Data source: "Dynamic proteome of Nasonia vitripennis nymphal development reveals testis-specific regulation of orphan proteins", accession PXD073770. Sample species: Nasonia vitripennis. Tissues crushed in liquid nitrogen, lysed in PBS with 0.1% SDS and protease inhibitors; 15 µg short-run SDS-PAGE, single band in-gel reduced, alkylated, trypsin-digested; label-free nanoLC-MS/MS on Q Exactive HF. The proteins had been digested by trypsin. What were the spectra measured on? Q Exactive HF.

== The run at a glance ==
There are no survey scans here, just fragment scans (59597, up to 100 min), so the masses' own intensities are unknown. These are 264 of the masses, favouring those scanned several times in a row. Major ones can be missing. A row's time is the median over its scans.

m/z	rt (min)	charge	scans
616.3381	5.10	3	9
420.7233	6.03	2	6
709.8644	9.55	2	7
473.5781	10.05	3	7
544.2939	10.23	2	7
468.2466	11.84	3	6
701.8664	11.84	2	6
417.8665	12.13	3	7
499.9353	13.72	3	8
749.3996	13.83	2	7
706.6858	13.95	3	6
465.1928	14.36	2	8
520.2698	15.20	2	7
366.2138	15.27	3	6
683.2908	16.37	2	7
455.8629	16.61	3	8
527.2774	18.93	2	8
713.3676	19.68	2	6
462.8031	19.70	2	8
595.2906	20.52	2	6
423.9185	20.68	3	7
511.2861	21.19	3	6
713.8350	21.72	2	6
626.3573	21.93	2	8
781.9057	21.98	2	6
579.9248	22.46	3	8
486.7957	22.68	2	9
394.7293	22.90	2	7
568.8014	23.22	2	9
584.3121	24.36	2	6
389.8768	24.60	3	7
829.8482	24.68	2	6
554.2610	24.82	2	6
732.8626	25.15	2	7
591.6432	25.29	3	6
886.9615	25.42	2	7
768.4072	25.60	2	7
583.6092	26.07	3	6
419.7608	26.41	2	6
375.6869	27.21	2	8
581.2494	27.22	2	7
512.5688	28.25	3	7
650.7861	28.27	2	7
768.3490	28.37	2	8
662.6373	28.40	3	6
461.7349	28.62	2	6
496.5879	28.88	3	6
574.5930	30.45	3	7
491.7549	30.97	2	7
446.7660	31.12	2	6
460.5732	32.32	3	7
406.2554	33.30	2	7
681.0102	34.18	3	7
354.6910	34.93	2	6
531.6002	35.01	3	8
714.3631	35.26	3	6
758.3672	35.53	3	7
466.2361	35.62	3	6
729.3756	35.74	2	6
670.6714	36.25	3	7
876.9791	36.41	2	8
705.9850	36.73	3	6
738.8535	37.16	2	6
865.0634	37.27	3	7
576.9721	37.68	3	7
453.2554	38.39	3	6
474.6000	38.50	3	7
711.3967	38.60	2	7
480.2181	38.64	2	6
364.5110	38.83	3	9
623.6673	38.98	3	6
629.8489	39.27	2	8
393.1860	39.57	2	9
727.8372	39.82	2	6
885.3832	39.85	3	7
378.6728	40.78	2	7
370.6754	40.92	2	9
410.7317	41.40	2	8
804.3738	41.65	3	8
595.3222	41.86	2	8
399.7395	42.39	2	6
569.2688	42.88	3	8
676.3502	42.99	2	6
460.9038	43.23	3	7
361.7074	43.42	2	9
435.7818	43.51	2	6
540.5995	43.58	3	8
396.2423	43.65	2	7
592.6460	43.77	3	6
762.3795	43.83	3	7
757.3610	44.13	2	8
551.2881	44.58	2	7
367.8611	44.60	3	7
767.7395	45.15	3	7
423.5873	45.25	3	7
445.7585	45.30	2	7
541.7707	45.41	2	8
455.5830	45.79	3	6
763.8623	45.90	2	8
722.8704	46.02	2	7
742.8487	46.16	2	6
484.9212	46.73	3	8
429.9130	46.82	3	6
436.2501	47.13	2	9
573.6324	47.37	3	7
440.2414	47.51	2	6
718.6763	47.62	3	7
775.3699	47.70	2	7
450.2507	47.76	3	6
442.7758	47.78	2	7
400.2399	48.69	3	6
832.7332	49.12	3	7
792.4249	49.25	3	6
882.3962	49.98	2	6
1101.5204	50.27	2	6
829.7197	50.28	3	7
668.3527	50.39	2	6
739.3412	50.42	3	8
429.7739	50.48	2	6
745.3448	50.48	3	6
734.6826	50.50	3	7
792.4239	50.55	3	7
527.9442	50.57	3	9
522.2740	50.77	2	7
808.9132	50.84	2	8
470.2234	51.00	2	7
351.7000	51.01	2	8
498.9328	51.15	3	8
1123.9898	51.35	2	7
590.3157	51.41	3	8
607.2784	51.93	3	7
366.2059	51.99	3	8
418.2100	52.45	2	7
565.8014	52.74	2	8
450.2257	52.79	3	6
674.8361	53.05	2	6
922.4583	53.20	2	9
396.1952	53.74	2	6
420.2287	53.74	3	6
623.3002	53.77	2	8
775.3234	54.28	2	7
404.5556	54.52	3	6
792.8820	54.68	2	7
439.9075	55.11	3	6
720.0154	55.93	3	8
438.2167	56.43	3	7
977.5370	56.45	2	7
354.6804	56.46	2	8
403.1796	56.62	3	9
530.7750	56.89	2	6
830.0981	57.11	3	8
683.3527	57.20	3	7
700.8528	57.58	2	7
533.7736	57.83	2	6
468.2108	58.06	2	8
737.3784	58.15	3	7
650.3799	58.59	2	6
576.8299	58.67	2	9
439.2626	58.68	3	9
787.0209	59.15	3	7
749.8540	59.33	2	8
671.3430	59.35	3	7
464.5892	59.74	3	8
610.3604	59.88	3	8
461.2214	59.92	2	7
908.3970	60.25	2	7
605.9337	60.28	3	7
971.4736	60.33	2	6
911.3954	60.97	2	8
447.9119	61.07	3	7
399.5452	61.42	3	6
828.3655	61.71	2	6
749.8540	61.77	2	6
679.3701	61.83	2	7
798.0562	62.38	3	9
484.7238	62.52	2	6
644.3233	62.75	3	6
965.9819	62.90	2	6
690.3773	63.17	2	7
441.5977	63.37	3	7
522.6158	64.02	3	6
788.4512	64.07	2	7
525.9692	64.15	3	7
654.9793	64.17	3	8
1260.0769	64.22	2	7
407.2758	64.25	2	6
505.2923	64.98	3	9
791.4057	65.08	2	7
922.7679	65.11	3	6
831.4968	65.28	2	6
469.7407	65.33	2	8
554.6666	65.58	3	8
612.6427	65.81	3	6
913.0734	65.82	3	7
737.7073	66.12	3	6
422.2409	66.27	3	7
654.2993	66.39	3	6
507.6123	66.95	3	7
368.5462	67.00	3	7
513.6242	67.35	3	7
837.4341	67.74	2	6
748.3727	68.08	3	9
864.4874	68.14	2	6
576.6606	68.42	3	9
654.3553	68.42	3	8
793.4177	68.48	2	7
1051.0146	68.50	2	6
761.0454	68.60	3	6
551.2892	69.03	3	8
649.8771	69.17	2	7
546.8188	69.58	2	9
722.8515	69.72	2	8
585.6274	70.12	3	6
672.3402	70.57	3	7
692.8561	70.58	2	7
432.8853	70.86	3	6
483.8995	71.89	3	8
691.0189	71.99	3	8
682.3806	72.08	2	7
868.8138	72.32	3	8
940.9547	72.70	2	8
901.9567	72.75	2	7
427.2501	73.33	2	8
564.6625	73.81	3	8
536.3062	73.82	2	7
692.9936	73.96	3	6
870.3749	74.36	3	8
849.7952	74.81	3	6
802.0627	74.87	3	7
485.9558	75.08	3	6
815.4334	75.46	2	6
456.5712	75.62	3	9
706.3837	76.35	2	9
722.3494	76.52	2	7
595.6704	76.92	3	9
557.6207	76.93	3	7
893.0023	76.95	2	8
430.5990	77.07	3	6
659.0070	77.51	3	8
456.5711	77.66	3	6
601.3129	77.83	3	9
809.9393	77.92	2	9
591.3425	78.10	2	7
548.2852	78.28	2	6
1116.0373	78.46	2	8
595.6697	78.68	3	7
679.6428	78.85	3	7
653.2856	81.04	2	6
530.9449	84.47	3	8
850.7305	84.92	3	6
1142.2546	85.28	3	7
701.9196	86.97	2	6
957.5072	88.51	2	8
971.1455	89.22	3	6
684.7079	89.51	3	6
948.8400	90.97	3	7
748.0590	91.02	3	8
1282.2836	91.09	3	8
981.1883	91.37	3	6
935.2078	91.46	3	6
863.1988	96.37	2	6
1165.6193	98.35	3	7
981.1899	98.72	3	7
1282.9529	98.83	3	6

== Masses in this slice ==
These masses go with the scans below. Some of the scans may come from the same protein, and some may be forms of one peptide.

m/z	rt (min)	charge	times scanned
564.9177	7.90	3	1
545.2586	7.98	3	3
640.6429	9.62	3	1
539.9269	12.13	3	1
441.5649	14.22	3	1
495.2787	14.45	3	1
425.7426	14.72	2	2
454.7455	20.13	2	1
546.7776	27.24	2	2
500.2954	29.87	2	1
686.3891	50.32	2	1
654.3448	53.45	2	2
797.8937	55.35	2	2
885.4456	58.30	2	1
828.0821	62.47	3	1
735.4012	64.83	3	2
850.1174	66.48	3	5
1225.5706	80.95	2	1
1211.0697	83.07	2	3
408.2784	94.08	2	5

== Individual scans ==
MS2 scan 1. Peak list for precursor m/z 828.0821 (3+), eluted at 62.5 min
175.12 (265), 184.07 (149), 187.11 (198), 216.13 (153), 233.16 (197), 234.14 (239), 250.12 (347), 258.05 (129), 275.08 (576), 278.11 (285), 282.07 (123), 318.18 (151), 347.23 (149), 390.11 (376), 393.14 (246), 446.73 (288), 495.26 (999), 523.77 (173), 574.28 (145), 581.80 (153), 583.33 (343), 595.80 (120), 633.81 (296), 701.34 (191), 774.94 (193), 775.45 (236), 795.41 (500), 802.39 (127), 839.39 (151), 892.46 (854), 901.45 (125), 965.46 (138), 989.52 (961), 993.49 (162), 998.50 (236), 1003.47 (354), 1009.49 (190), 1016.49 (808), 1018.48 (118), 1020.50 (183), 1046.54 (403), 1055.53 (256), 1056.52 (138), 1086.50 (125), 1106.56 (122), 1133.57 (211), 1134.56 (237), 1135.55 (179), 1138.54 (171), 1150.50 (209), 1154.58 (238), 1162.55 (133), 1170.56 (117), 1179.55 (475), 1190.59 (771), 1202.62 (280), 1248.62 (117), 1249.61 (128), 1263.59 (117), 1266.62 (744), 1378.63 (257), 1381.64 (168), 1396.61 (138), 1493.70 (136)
Candidate sequences:
1) DVSKGDVLSDYIGSGPPPDTGLHR (confident, 99%)
Explained peaks: 175.12 [y1+], 583.33 [y5+], 795.41 [y7+], 892.46 [y8+], 446.73 [y8++], 989.52 [y9+], 495.26 [y9++], 1046.54 [y10+], 523.77 [y10++], 1133.57 [y11+], 1190.59 [y12+], 595.80 [y12++], 998.50 [y19++], 1134.56 [y22++], 701.34 [b7+], 1016.49 [b10+], 1179.55 [b11+], 1493.70 [b15+], 1018.48 [y20-NH3++], 187.11 [a2+], 216.13 [SK internal]
Likely co-fragmented peptide: NC[Carbamidomethyl]DPNGPLM[Oxidation]MYISK [z=2] - 234.14 [y2+], 275.08 [b2+], 347.23 [y3+], 390.11 [b3+], 901.45 [y7+], 1266.62 [y11+], 1381.64 [y12+]

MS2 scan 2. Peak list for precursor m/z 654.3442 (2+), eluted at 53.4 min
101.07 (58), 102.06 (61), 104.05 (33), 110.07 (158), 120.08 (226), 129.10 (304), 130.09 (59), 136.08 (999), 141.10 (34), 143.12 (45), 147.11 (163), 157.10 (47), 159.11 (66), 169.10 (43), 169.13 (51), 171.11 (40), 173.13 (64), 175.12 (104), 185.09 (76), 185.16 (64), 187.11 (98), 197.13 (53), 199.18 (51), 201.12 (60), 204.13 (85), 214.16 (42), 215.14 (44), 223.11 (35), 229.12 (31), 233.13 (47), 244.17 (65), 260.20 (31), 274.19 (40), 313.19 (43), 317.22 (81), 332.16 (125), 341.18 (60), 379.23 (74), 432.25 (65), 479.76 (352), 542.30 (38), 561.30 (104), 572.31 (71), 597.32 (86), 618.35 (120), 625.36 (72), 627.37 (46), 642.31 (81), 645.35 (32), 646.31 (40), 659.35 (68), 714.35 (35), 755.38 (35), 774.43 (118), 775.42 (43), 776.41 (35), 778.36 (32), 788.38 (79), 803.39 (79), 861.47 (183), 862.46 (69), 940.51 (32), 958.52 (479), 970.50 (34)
Candidate sequences:
1) VSYPSGVSVDIGK (confident, 99%)
Explained peaks: 147.11 [y1+], 204.13 [y2+], 317.22 [y3+], 432.25 [y4+], 618.35 [y6+], 774.43 [y8+], 861.47 [y9+], 958.52 [y10+], 479.76 [y10++], 561.30 [y11++], 187.11 [b2+], 129.10 [y1-H2O+], 130.09 [y1-NH3+], 940.51 [y10-H2O+], 169.10 [b2-H2O+], 332.16 [b3-H2O+], 159.11 [a2+], 143.12 [IG-CO internal], 157.10 [GV internal], 171.11 [IG internal], 185.09 [PS internal], 201.12 [DI-CO internal], 229.12 [DI internal], 341.18 [PSGV internal], 136.08 [imm(Y)]

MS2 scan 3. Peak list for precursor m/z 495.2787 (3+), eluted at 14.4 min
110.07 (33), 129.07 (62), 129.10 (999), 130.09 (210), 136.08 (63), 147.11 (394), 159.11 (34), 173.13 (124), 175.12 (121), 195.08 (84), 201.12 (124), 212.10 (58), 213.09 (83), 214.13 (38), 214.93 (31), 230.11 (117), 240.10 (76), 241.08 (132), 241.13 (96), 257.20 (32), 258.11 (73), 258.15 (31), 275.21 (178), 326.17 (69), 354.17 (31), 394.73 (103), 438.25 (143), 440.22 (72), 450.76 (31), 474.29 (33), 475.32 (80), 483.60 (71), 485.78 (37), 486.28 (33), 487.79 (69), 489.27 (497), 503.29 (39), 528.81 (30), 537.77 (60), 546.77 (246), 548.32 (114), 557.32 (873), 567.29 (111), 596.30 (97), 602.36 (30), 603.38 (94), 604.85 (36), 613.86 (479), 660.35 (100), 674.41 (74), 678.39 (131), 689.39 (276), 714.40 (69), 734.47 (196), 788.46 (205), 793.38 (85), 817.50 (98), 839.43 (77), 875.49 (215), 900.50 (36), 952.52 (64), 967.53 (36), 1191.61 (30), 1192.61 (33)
Candidate sequences:
1) QEIGRPEAGATVKK (confident, 99%)
Explained peaks: 147.11 [y1+], 275.21 [y2+], 475.32 [y4+], 603.38 [y6+], 674.41 [y7+], 900.50 [y9+], 450.76 [y9++], 528.81 [y10++], 557.32 [y11++], 613.86 [y12++], 678.39 [y13++], 258.11 [b2+], 129.10 [y1-H2O+], 130.09 [y1-NH3+], 257.20 [y2-H2O+], 548.32 [y11-H2O++], 604.85 [y12-H2O++], 240.10 [b2-H2O+], 241.08 [b2-NH3+], 354.17 [b3-NH3+], 567.29 [b5-NH3+], 793.38 [b7-NH3+], 546.77 [b11-H2O++], 1191.61 [b12-H2O+], 1192.61 [b12-NH3+], 596.30 [b12-H2O++], 660.35 [b13-H2O++], 230.11 [a2+], 489.27 [p-H2O+++], 129.07 [AG internal], 214.13 [GR internal], 440.22 [GRPE internal]
Likely co-fragmented peptide: ISVSVNNKK [z=2] - 201.12 [b2+], 503.29 [y4+], 602.36 [y5+], 689.39 [y6+], 788.46 [y7+], 875.49 [y8+]

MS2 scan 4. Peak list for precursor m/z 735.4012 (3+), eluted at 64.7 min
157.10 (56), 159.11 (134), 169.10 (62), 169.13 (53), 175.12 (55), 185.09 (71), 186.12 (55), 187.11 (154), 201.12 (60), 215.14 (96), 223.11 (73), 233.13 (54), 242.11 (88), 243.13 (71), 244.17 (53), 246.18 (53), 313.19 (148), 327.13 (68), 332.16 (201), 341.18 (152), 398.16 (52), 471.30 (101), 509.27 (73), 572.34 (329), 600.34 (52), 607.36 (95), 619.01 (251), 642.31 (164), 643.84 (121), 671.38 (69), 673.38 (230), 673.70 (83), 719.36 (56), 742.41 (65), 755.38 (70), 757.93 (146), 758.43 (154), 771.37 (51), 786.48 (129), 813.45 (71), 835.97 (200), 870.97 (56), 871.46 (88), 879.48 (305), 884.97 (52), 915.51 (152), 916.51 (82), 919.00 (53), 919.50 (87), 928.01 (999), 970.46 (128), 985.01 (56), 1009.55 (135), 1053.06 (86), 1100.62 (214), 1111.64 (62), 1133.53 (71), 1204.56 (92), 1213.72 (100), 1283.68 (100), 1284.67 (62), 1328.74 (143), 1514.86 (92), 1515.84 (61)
Relative to scan 2, this peptide measures about 896.51 Da heavier. Recurring here: scan 2's b2+. Moved by the same mass, divided by the ion's charge: that scan's y2+ to 1100.62 (y10+ here), y3+ to 1213.72 (y11+ here), y4+ to 1328.74 (y12+ here), y6+ to 1514.86 (y14+ here), y10++ to 928.01 (y18++ here).
Candidate sequences:
1) VSYPSGVSVDIGKELTPTQVK (confident, 99%)
Explained peaks: 246.18 [y2+], 572.34 [y5+], 673.38 [y6+], 786.48 [y7+], 915.51 [y8+], 1100.62 [y10+], 1213.72 [y11+], 607.36 [y11++], 1328.74 [y12+], 1514.86 [y14+], 757.93 [y14++], 835.97 [y16++], 879.48 [y17++], 928.01 [y18++], 619.01 [y18+++], 1009.55 [y19++], 1053.06 [y20++], 187.11 [b2+], 870.97 [y17-NH3++], 919.00 [y18-H2O++], 919.50 [y18-NH3++], 169.10 [b2-H2O+], 332.16 [b3-H2O+], 159.11 [a2+], 157.10 [GV internal], 185.09 [PS internal], 186.12 [GK internal], 215.14 [LT internal], 242.11 [PSG internal], 243.13 [EL internal], 341.18 [PSGV internal], 758.43 [y14++ iso1]
Likely co-fragmented peptide: QSQAIEDMVAYAQETQHEK [z=3] - 771.37 [y6+], 970.46 [y8+], 1133.53 [y9+], 1204.56 [y10+]

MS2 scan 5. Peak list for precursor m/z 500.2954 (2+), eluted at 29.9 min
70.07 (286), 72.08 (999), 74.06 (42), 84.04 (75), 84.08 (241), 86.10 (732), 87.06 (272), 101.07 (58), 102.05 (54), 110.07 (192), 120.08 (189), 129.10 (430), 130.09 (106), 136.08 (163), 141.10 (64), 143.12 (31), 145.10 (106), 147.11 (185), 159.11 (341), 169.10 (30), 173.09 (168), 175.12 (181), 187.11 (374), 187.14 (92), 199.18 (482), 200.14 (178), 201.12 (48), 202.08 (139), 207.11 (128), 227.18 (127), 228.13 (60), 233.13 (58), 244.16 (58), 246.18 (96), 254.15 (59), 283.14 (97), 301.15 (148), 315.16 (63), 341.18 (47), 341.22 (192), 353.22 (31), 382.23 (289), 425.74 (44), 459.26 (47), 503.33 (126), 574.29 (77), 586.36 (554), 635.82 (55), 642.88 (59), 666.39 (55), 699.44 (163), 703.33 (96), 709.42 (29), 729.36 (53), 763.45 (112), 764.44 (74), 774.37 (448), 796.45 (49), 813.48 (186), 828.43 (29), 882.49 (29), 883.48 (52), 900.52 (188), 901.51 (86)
Candidate sequences:
1) VSNISPGVVK (confident, 99%)
Explained peaks: 147.11 [y1+], 246.18 [y2+], 586.36 [y6+], 699.44 [y7+], 813.48 [y8+], 900.52 [y9+], 187.11 [b2+], 301.15 [b3+], 129.10 [y1-H2O+], 130.09 [y1-NH3+], 341.22 [y7-H2O++], 796.45 [y8-NH3+], 169.10 [b2-H2O+], 283.14 [b3-H2O+], 159.11 [a2+], 200.14 [NI-CO internal], 201.12 [IS internal], 202.08 [SN internal], 228.13 [NI internal], 254.15 [PGV internal], 341.18 [SPGV internal], 353.22 [PGVV internal], 70.07 [imm(P)], 72.08 [imm(V)], 84.08 [imm(K-NH3)], 86.10 [imm(L/I)], 87.06 [imm(N)]

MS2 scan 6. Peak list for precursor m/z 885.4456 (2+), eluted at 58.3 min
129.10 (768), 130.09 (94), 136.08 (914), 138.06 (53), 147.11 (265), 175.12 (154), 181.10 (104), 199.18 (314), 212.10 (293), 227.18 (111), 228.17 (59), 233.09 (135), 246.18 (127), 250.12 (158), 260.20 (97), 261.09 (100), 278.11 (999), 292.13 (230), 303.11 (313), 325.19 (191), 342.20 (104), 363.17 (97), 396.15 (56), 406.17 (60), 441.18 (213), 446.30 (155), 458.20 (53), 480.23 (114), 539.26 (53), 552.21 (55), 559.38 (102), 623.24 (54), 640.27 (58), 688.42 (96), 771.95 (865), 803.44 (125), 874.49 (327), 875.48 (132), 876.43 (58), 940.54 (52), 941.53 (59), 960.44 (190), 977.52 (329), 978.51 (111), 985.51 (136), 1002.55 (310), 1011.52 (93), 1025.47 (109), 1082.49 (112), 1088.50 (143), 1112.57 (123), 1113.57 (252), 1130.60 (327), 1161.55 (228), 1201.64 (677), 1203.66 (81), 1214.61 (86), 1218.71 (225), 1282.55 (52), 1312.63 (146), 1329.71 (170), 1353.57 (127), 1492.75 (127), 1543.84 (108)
Candidate sequences:
1) YNYQAQQADELSLVK (fairly confident, 90%)
Explained peaks: 147.11 [y1+], 246.18 [y2+], 446.30 [y4+], 559.38 [y5+], 688.42 [y6+], 803.44 [y7+], 874.49 [y8+], 1002.55 [y9+], 1130.60 [y10+], 1201.64 [y11+], 1329.71 [y12+], 1492.75 [y13+], 278.11 [b2+], 441.18 [b3+], 640.27 [b5+], 129.10 [y1-H2O+], 130.09 [y1-NH3+], 228.17 [y2-H2O+], 985.51 [y9-NH3+], 1113.57 [y10-NH3+], 261.09 [b2-NH3+], 552.21 [b4-NH3+], 623.24 [b5-NH3+], 250.12 [a2+], 876.43 [p-H2O++], 292.13 [YQ internal], 363.17 [YQA internal], 406.17 [NYQ internal], 136.08 [imm(Y)]

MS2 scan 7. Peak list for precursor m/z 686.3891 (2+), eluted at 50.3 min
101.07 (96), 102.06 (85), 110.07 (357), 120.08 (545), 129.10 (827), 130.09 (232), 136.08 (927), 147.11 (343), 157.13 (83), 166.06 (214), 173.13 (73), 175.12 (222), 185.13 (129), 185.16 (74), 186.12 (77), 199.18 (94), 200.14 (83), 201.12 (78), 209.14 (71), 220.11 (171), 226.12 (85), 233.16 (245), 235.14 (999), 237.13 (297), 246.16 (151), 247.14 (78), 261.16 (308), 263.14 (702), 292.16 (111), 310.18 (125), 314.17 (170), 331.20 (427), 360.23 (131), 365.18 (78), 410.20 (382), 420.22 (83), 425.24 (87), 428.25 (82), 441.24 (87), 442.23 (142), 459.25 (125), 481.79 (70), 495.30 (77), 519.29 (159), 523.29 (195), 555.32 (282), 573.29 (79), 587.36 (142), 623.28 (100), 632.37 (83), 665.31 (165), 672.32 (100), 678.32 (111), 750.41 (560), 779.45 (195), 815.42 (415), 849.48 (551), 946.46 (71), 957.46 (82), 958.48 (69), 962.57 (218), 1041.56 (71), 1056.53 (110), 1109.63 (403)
Candidate sequences:
1) YVFLVYKQPSK (confident, 99%)
Explained peaks: 147.11 [y1+], 331.20 [y3+], 459.25 [y4+], 587.36 [y5+], 750.41 [y6+], 849.48 [y7+], 425.24 [y7++], 962.57 [y8+], 481.79 [y8++], 1109.63 [y9+], 555.32 [y9++], 263.14 [b2+], 410.20 [b3+], 523.29 [b4+], 1041.56 [b8+], 129.10 [y1-H2O+], 130.09 [y1-NH3+], 314.17 [y3-NH3+], 441.24 [y4-H2O+], 442.23 [y4-NH3+], 235.14 [a2+], 495.30 [a4+], 226.12 [QP internal], 233.16 [FL-CO internal], 247.14 [VF internal], 261.16 [FL internal], 292.16 [YK internal], 360.23 [VFL internal], 420.22 [YKQ internal], 519.29 [VYKQ internal], 101.07 [imm(Q)], 120.08 [imm(F)], 136.08 [imm(Y)]

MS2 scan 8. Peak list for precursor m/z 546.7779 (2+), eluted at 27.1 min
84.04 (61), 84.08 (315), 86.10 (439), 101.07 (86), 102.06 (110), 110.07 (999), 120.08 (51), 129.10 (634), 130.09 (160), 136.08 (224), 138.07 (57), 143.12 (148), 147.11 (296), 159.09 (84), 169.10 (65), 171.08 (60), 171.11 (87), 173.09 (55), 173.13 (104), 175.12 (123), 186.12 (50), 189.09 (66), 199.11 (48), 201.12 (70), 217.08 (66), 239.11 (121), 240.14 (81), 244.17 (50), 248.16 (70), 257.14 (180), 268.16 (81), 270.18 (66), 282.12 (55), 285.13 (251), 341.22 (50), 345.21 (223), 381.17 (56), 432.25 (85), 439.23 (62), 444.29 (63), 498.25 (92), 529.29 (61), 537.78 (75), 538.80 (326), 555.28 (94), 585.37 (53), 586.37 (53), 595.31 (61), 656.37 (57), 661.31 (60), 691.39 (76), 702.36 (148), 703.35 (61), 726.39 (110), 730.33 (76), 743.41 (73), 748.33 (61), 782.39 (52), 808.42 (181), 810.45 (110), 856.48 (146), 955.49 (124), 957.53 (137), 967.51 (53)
Candidate sequences:
1) HFNVYSPTK (confident, 99%)
Explained peaks: 147.11 [y1+], 248.16 [y2+], 345.21 [y3+], 432.25 [y4+], 595.31 [y5+], 808.42 [y7+], 955.49 [y8+], 285.13 [b2+], 498.25 [b4+], 661.31 [b5+], 748.33 [b6+], 129.10 [y1-H2O+], 130.09 [y1-NH3+], 381.17 [b3-H2O+], 730.33 [b6-H2O+], 257.14 [a2+], 537.78 [p-H2O++], 171.11 [PT-CO internal], 199.11 [PT internal], 84.08 [imm(K-NH3)], 110.07 [imm(H)], 120.08 [imm(F)], 136.08 [imm(Y)]

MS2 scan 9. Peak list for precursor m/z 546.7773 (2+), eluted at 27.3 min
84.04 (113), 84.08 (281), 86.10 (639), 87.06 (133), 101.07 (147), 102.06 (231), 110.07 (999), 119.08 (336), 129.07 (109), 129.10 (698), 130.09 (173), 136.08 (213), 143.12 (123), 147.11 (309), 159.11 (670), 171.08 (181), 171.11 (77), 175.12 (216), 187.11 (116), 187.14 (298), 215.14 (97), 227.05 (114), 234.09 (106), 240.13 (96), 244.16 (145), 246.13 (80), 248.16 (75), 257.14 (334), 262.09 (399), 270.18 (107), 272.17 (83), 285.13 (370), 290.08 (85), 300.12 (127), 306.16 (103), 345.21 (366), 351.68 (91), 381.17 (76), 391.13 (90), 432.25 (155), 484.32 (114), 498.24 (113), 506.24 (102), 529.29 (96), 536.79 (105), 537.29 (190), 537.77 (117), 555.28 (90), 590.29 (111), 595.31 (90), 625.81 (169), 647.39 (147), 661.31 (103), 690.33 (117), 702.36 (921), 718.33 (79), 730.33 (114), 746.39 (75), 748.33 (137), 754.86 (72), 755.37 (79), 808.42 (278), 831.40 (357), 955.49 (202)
The same precursor as scan 8 and at about the same time. Recurring here: scan 8's b6+, y1+, y2+, y3+, y4+, y5+, y7+ and y8+.
Candidate sequences:
1) HFNVYSPTK (confident, 99%)
Explained peaks: 147.11 [y1+], 248.16 [y2+], 345.21 [y3+], 432.25 [y4+], 595.31 [y5+], 808.42 [y7+], 955.49 [y8+], 285.13 [b2+], 498.24 [b4+], 661.31 [b5+], 748.33 [b6+], 129.10 [y1-H2O+], 130.09 [y1-NH3+], 381.17 [b3-H2O+], 730.33 [b6-H2O+], 257.14 [a2+], 537.77 [p-H2O++], 84.08 [imm(K-NH3)], 87.06 [imm(N)], 110.07 [imm(H)], 136.08 [imm(Y)]

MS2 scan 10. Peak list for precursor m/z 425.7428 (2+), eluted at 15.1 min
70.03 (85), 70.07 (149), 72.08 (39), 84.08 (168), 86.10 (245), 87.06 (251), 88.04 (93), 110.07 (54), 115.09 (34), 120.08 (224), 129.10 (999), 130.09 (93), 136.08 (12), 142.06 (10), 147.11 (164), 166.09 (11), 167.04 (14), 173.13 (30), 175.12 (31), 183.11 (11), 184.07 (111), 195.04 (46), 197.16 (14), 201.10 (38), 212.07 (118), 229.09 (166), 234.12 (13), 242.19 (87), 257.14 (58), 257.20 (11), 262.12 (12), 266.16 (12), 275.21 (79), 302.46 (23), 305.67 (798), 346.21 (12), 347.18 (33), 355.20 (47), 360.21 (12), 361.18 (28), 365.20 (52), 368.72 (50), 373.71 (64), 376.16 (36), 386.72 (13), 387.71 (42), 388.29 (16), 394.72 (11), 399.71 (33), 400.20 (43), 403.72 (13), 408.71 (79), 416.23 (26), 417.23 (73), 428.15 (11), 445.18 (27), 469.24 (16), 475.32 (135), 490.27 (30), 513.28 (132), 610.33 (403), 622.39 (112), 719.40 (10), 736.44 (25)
Candidate sequences:
1) NNFSIKK (confident, 99%)
Explained peaks: 147.11 [y1+], 275.21 [y2+], 388.29 [y3+], 475.32 [y4+], 622.39 [y5+], 736.44 [y6+], 368.72 [y6++], 229.09 [b2+], 376.16 [b3+], 129.10 [y1-H2O+], 130.09 [y1-NH3+], 257.20 [y2-H2O+], 719.40 [y6-NH3+], 360.21 [y6-NH3++], 212.07 [b2-NH3+], 445.18 [b4-H2O+], 87.06 [a1+], 201.10 [a2+], 417.23 [p-NH3++], 84.08 [imm(K-NH3)], 86.10 [imm(L/I)], 120.08 [imm(F)]

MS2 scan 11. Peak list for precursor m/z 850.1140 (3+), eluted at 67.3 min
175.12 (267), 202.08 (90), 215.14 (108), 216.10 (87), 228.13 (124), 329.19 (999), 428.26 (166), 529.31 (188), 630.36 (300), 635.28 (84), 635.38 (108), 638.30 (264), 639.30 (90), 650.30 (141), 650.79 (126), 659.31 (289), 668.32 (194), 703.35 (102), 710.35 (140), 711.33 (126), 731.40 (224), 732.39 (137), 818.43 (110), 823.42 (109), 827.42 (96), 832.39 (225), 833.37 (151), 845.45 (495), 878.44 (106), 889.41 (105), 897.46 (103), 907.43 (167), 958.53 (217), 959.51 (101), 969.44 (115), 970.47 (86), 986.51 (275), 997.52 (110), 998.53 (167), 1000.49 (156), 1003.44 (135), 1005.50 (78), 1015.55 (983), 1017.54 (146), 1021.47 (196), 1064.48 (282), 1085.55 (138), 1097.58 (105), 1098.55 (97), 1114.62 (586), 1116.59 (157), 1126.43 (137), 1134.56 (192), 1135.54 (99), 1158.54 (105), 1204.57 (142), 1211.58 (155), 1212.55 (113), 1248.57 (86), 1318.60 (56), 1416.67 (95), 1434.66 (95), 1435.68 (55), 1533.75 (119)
Candidate sequences:
1) ENGAEGHIVNINSVVGLNTTTVPGR (fairly confident, 90%)
Explained peaks: 175.12 [y1+], 329.19 [y3+], 428.26 [y4+], 529.31 [y5+], 630.36 [y6+], 731.40 [y7+], 845.45 [y8+], 958.53 [y9+], 1015.55 [y10+], 1114.62 [y11+], 907.43 [b9+], 1021.47 [b10+], 1134.56 [b11+], 668.32 [b13++], 1533.75 [b15+], 998.53 [y10-NH3+], 1097.58 [y11-NH3+], 889.41 [b9-H2O+], 1318.60 [b13-NH3+], 659.31 [b13-H2O++], 216.10 [a2+], 202.08 [NS internal], 228.13 [NI internal]

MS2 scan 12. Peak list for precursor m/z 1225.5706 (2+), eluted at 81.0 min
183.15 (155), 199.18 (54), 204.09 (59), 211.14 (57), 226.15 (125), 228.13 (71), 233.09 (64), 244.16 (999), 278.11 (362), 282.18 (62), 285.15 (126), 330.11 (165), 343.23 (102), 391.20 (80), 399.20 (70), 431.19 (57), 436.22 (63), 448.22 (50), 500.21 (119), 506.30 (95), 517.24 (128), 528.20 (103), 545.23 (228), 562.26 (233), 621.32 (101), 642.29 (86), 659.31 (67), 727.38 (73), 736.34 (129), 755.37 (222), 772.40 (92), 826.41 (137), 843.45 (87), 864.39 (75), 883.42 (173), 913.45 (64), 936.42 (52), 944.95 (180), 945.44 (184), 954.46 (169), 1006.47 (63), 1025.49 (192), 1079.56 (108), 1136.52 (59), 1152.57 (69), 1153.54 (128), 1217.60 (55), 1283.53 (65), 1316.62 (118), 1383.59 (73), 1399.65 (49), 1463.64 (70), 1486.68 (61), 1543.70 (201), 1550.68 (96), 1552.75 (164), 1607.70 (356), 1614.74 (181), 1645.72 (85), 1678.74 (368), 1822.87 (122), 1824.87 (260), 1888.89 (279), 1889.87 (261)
Candidate sequences:
1) YNLGNPIAGSM[Oxidation]YQAAFDDYVPK (confident, 99%)
Explained peaks: 244.16 [y2+], 343.23 [y3+], 506.30 [y4+], 621.32 [y5+], 736.34 [y6+], 883.42 [y7+], 954.46 [y8+], 1025.49 [y9+], 1153.54 [y10+], 1316.62 [y11+], 1463.64 [y12+], 1550.68 [y13+], 1607.70 [y14+], 1678.74 [y15+], 1888.89 [y17+], 944.95 [y17++], 278.11 [b2+], 391.20 [b3+], 448.22 [b4+], 562.26 [b5+], 659.31 [b6+], 772.40 [b7+], 226.15 [y2-H2O+], 1136.52 [y10-NH3+], 1399.65 [y12-CH4SO+], 1486.68 [y13-CH4SO+], 1543.70 [y14-CH4SO+], 1614.74 [y15-CH4SO+], 1824.87 [y17-CH4SO+], 936.42 [y17-NH3++], 431.19 [b4-NH3+], 545.23 [b5-NH3+], 642.29 [b6-NH3+], 755.37 [b7-NH3+], 826.41 [b8-NH3+], 183.15 [PI-CO internal], 211.14 [PI internal], 228.13 [NL internal], 282.18 [PIA internal], 285.15 [NLG internal], 399.20 [NLGN internal]

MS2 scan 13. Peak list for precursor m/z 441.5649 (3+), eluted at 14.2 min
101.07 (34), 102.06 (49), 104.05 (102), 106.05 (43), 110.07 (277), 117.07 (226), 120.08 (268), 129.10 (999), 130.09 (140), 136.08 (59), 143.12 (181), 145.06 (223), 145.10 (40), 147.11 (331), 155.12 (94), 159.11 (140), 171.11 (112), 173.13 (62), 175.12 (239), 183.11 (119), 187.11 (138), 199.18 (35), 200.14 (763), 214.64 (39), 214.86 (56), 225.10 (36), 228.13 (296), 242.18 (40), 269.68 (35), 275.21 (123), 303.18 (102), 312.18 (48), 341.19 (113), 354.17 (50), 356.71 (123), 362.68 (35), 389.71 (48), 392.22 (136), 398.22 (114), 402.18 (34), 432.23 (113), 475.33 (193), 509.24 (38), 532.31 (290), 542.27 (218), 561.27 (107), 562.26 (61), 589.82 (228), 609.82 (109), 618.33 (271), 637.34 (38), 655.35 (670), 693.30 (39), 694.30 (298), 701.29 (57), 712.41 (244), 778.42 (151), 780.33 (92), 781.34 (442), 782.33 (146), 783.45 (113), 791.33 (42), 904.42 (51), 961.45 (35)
Against scan 10, this peptide measures about 472.20 Da heavier. Recurring here: that scan's y1+, y2+ and y4+. Moved by the same mass: scan 10's b2+ to 701.29 (b7+ here).
Candidate sequences:
1) SGDGRNNFSIKK (confident, 99%)
Explained peaks: 147.11 [y1+], 275.21 [y2+], 475.33 [y4+], 532.31 [y9++], 589.82 [y10++], 618.33 [y11++], 145.06 [b2+], 701.29 [b7+], 129.10 [y1-H2O+], 130.09 [y1-NH3+], 609.82 [y11-NH3++], 117.07 [a2+], 120.08 [imm(F)]

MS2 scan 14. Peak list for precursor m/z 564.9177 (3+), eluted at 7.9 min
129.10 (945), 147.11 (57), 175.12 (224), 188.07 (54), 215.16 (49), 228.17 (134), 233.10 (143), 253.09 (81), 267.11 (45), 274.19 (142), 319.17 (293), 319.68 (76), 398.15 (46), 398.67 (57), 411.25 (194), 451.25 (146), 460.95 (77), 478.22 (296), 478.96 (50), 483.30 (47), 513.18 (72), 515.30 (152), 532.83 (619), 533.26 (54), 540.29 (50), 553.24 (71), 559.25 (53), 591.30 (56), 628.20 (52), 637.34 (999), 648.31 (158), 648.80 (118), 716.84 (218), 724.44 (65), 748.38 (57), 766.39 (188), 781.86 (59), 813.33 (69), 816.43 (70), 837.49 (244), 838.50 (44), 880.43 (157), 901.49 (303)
Candidate sequences:
1) MEHDDGKNEPEHVR (confident, 99%)
Explained peaks: 175.12 [y1+], 274.19 [y2+], 411.25 [y3+], 540.29 [y4+], 637.34 [y5+], 319.17 [y5++], 766.39 [y6+], 880.43 [y7+], 648.31 [y11++], 716.84 [y12++], 478.22 [y12+++], 398.15 [b3+], 513.18 [b4+], 628.20 [b5+], 813.33 [b7+], 748.38 [y6-H2O+], 233.10 [a2+], 559.25 [p-NH3+++], 253.09 [HD internal], 267.11 [EH internal]

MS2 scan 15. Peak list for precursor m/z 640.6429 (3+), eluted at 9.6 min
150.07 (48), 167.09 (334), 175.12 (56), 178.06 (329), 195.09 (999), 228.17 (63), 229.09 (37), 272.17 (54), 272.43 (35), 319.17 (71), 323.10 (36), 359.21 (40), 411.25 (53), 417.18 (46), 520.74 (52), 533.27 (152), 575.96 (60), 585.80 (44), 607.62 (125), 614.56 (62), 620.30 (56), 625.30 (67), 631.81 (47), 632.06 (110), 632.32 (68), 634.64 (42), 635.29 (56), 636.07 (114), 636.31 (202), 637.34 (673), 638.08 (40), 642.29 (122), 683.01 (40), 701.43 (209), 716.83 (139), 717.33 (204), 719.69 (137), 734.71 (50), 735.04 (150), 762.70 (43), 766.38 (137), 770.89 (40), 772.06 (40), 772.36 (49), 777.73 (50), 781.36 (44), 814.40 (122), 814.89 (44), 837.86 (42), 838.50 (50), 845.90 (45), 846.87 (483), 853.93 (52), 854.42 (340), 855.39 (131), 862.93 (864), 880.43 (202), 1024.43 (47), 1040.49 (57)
Compared with scan 14, the neutral mass is about 227.18 Da heavier. The peaks in common include that scan's y1+, y3+, y5+, y5++, y6+, y7+ and y12++. Moved by the same mass: that scan's b7+ to 1040.49 (b9+ here).
Candidate sequences:
1) VKMEHDDGKNEPEHVR (fairly confident, 90%)
Explained peaks: 175.12 [y1+], 411.25 [y3+], 637.34 [y5+], 319.17 [y5++], 766.38 [y6+], 880.43 [y7+], 533.27 [y9++], 716.83 [y12++], 781.36 [y13++], 846.87 [y14++], 607.62 [y15+++], 228.17 [b2+], 359.21 [b3+], 625.30 [b5+], 1040.49 [b9+], 520.74 [b9++], 642.29 [b11++], 837.86 [y14-H2O++], 634.64 [p-H2O+++], 717.33 [y12++ iso1]

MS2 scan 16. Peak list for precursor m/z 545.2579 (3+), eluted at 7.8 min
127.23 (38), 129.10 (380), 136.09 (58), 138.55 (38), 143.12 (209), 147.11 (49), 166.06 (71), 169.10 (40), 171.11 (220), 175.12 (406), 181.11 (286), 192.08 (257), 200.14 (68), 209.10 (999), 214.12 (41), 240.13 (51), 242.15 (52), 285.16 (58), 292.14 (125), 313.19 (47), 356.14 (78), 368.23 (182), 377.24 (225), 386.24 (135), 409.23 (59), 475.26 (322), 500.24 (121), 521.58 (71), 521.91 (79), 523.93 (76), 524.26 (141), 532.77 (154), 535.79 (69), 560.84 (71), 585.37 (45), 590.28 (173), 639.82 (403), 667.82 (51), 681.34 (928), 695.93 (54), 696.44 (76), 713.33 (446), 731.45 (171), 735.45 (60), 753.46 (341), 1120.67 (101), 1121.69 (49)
Candidate sequences:
1) AHM[Oxidation]VDDAQNARPHR (confident, 99%)
Explained peaks: 175.12 [y1+], 409.23 [y3+], 475.26 [y8++], 532.77 [y9++], 590.28 [y10++], 639.82 [y11++], 713.33 [y12++], 521.58 [y13+++], 209.10 [b2+], 356.14 [b3+], 524.26 [y9-NH3++], 681.34 [y12-CH4SO++], 292.14 [b3-CH4SO+], 181.11 [a2+], 523.93 [p-CH4SO+++], 521.91 [y13+++ iso1]

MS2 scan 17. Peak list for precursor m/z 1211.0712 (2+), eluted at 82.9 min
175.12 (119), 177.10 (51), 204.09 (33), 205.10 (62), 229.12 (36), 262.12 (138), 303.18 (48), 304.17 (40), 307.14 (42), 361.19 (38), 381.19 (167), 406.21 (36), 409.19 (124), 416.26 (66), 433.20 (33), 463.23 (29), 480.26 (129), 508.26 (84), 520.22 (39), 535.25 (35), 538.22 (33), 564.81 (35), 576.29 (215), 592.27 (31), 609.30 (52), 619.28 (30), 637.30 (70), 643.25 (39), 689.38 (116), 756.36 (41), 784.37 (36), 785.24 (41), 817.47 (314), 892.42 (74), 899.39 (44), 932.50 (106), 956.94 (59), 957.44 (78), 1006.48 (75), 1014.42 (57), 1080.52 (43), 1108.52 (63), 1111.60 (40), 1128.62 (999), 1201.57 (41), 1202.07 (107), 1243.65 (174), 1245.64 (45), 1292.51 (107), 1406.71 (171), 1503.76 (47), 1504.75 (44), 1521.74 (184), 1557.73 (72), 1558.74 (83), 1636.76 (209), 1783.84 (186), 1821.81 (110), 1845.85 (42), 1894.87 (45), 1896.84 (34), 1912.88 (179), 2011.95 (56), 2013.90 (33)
Candidate sequences:
1) GFGFVEFDDYDPVDKIC[Carbamidomethyl]LQR at M+1 (confident, 99%)
Explained peaks: 175.12 [y1+], 303.18 [y2+], 416.26 [y3+], 576.29 [y4+], 689.38 [y5+], 817.47 [y6+], 932.50 [y7+], 1128.62 [y9+], 1243.65 [y10+], 1406.71 [y11+], 1521.74 [y12+], 1636.76 [y13+], 1783.84 [y14+], 892.42 [y14++], 1912.88 [y15+], 956.94 [y15++], 2011.95 [y16+], 1006.48 [y16++], 1108.52 [y18++], 205.10 [b2+], 262.12 [b3+], 409.19 [b4+], 508.26 [b5+], 637.30 [b6+], 784.37 [b7+], 899.39 [b8+], 1014.42 [b9+], 1292.51 [b11+], 1111.60 [y9-NH3+], 1894.87 [y15-H2O+], 619.28 [b6-H2O+], 177.10 [a2+], 381.19 [a4+], 480.26 [a5+], 609.30 [a6+], 229.12 [VE internal], 304.17 [GFV internal], 433.20 [GFVE internal], 957.44 [y15++ iso1]

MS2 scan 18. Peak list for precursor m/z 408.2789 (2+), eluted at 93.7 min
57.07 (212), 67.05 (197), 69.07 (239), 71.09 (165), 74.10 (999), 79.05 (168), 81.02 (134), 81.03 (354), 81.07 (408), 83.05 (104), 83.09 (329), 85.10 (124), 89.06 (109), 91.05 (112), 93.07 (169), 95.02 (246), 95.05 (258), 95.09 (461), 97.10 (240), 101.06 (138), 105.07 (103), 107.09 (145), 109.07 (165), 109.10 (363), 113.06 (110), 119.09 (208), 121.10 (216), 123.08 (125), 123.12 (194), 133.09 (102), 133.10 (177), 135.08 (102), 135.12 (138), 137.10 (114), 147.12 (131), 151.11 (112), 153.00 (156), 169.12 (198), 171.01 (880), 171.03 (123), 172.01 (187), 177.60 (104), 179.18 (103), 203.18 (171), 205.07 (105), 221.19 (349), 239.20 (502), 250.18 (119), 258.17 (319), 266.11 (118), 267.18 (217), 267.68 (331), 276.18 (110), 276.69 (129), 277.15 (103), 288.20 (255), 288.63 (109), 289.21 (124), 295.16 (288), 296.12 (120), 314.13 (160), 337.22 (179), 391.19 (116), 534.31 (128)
Candidate sequences: unassigned

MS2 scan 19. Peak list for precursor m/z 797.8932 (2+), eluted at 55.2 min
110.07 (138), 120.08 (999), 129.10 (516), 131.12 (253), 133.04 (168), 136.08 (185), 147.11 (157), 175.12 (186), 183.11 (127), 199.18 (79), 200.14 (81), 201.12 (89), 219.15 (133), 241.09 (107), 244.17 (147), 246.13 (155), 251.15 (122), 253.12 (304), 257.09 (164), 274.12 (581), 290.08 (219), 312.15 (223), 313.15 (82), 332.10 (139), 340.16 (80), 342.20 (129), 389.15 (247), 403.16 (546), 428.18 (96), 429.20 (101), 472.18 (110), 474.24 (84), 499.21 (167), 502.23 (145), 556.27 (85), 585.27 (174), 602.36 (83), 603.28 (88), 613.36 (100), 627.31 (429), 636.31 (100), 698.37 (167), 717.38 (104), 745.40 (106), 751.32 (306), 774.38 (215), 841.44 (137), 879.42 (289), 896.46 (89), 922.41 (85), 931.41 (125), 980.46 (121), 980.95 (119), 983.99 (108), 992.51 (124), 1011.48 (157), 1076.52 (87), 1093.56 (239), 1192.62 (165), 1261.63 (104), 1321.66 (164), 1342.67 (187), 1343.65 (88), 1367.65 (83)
Candidate sequences:
1) IC[Carbamidomethyl]EVTIKPTNDAFS (confident, 99%)
Explained peaks: 253.12 [y2+], 751.32 [y7+], 879.42 [y8+], 992.51 [y9+], 1093.56 [y10+], 1192.62 [y11+], 1321.66 [y12+], 274.12 [b2+], 403.16 [b3+], 502.23 [b4+], 603.28 [b5+], 636.31 [b11++], 1342.67 [b12+], 1076.52 [y10-NH3+], 585.27 [b5-H2O+], 698.37 [b6-H2O+], 627.31 [b11-H2O++], 246.13 [a2+], 474.24 [a4+], 183.11 [VT-H2O internal], 201.12 [VT internal], 290.08 [C[Carbamidomethyl]E internal], 313.15 [PTN internal], 389.15 [C[Carbamidomethyl]EV internal], 428.18 [PTND internal], 499.21 [PTNDA internal], 120.08 [imm(F)], 133.04 [imm(C(cam))]

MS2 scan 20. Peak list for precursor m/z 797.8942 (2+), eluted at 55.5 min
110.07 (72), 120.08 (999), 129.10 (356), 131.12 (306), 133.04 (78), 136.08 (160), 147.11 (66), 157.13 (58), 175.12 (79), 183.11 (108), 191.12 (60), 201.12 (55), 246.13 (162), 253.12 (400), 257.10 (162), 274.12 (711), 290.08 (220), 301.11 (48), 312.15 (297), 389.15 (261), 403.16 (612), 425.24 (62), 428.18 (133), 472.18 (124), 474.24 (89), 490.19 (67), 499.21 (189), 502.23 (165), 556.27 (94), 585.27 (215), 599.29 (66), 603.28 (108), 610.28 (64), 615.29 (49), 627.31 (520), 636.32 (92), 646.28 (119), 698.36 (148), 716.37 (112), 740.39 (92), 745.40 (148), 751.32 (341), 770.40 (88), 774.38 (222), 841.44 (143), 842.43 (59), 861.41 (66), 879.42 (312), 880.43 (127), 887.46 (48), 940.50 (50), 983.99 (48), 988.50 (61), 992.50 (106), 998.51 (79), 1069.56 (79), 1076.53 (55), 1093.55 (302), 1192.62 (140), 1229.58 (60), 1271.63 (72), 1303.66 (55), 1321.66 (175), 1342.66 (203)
Same precursor as scan 19 and at about the same time. The peaks in common include that scan's b12+, y2+, y7+, y8+, y9+, y10+, y11+ and y12+.
Candidate sequences:
1) IC[Carbamidomethyl]EVTIKPTNDAFS (confident, 99%)
Explained peaks: 253.12 [y2+], 751.32 [y7+], 879.42 [y8+], 992.50 [y9+], 1093.55 [y10+], 1192.62 [y11+], 1321.66 [y12+], 274.12 [b2+], 403.16 [b3+], 502.23 [b4+], 603.28 [b5+], 716.37 [b6+], 1271.63 [b11+], 636.32 [b11++], 1342.66 [b12+], 861.41 [y8-H2O+], 1076.53 [y10-NH3+], 1303.66 [y12-H2O+], 585.27 [b5-H2O+], 698.36 [b6-H2O+], 627.31 [b11-H2O++], 246.13 [a2+], 474.24 [a4+], 183.11 [VT-H2O internal], 201.12 [VT internal], 290.08 [C[Carbamidomethyl]E internal], 301.11 [NDA internal], 389.15 [C[Carbamidomethyl]EV internal], 428.18 [PTND internal], 490.19 [C[Carbamidomethyl]EVT internal], 499.21 [PTNDA internal], 646.28 [PTNDAF internal], 120.08 [imm(F)], 133.04 [imm(C(cam))]

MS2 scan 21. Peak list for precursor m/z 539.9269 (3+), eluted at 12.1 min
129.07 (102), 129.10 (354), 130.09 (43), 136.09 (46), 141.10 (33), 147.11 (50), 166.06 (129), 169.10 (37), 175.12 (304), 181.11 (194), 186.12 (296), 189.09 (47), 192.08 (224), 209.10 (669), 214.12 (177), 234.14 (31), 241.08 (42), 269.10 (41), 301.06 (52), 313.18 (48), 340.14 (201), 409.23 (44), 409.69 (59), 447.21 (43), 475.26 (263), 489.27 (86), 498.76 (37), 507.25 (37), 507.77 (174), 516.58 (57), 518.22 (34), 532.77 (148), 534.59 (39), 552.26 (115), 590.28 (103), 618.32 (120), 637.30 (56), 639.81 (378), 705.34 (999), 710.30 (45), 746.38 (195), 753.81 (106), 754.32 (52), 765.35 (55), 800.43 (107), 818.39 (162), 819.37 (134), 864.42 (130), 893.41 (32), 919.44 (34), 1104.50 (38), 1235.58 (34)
Against scan 16, this peptide measures about 15.99 Da lighter. Recurring here: scan 16's b2+, y1+, y3+, y8++, y9++, y10++ and y11++. Moved by the same mass, divided by the ion's charge: that scan's b3+ to 340.14, y12++ to 705.34.
Candidate sequences:
1) AHMVDDAQNARPHR (confident, 99%)
Explained peaks: 175.12 [y1+], 409.23 [y3+], 475.26 [y8++], 532.77 [y9++], 590.28 [y10++], 639.81 [y11++], 705.34 [y12++], 209.10 [b2+], 340.14 [b3+], 765.35 [y13-NH3++], 518.22 [b10-H2O++], 181.11 [a2+], 269.10 [HM internal]

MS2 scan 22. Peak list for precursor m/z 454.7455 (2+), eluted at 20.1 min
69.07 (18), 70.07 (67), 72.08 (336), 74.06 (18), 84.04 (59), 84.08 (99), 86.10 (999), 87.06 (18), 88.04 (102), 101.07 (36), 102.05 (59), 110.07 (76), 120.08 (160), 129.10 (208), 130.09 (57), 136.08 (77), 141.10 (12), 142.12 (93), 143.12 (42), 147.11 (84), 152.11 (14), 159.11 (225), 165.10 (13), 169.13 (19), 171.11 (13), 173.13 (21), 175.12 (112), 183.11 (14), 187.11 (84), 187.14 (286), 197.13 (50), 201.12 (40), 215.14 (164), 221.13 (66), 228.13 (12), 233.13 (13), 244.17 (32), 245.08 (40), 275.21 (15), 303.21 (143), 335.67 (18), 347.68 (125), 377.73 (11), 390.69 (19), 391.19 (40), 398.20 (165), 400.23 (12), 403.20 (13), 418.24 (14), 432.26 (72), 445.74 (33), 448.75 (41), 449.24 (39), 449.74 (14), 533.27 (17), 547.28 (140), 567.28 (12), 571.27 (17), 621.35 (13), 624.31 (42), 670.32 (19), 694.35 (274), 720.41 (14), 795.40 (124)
Candidate sequences:
1) ITFDEKR (confident, 99%)
Explained peaks: 175.12 [y1+], 303.21 [y2+], 432.26 [y3+], 547.28 [y4+], 694.35 [y5+], 347.68 [y5++], 795.40 [y6+], 398.20 [y6++], 215.14 [b2+], 197.13 [b2-H2O+], 187.14 [a2+], 445.74 [p-H2O++], 245.08 [DE internal], 74.06 [imm(T)], 84.04 [imm(E-H2O)], 84.08 [imm(K-NH3)], 86.10 [imm(L/I)], 88.04 [imm(D)], 102.05 [imm(E)], 120.08 [imm(F)]

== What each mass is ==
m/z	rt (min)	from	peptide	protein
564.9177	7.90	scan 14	MEHDDGKNEPEHVR	RRM domain-containing protein (A0A7M7PZM6)
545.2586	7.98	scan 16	AHM[Oxidation]VDDAQNARPHR	RRM domain-containing protein (A0A7M7PZM6)
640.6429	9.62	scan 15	VKMEHDDGKNEPEHVR	RRM domain-containing protein (A0A7M7PZM6)
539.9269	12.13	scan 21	AHMVDDAQNARPHR	RRM domain-containing protein (A0A7M7PZM6)
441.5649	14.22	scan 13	SGDGRNNFSIKK	Uncharacterized protein (A0A7M7G3Y8)
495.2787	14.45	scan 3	QEIGRPEAGATVKK	RRM domain-containing protein (A0A7M7PZM6)
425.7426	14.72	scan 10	NNFSIKK	Uncharacterized protein (A0A7M7G3Y8)
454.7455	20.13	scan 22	ITFDEKR	Uncharacterized protein (A0A7M7G3Y8)
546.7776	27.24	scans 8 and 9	HFNVYSPTK	Farnesol dehydrogenase-like (A0A7M7G275)
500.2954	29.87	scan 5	VSNISPGVVK	Farnesol dehydrogenase-like (A0A7M7G275)
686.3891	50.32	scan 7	YVFLVYKQPSK	Uncharacterized protein (A0A7M7G3Y8)
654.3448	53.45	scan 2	VSYPSGVSVDIGK	Uncharacterized protein (A0A7M7G3Y8)
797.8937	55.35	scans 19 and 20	IC[Carbamidomethyl]EVTIKPTNDAFS	Farnesol dehydrogenase-like (A0A7M7G275)
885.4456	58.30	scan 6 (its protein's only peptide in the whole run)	YNYQAQQADELSLVK	Cytoplasmic protein NCK1 (A0A7M7PYE7) (rests on one peptide)
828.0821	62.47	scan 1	DVSKGDVLSDYIGSGPPPDTGLHR	Uncharacterized protein (A0A7M7G3Y8)
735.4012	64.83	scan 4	VSYPSGVSVDIGKELTPTQVK	Uncharacterized protein (A0A7M7G3Y8)
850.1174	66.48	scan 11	ENGAEGHIVNINSVVGLNTTTVPGR	Farnesol dehydrogenase-like (A0A7M7G275)
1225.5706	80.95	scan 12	YNLGNPIAGSM[Oxidation]YQAAFDDYVPK	Uncharacterized protein (A0A7M7G3Y8)
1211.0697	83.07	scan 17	GFGFVEFDDYDPVDKIC[Carbamidomethyl]LQR at M+1	RRM domain-containing protein (A0A7M7PZM6)
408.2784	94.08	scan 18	unknown	-

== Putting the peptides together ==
- Scans 1, 2, 4, 7, 10, 12, 13 and 22: 8 peptides of Uncharacterized protein (100117585, A0A7M7G3Y8). These scans cover residues 52-72, 119-160, 165-176 and 181-202 of its 209 residues.
- Scans 3, 14, 15, 16, 17 and 21: 5 peptides of RRM domain-containing protein (100123675, A0A7M7PZM6). These scans cover residues 2-17, 68-81, 96-109 and 150-169 of its 371 residues.
- Scans 5, 8, 9, 11, 19 and 20: 4 peptides of Farnesol dehydrogenase-like (100117099, A0A7M7G275). These scans cover residues 130-163, 184-193 and 234-247 of its 247 residues.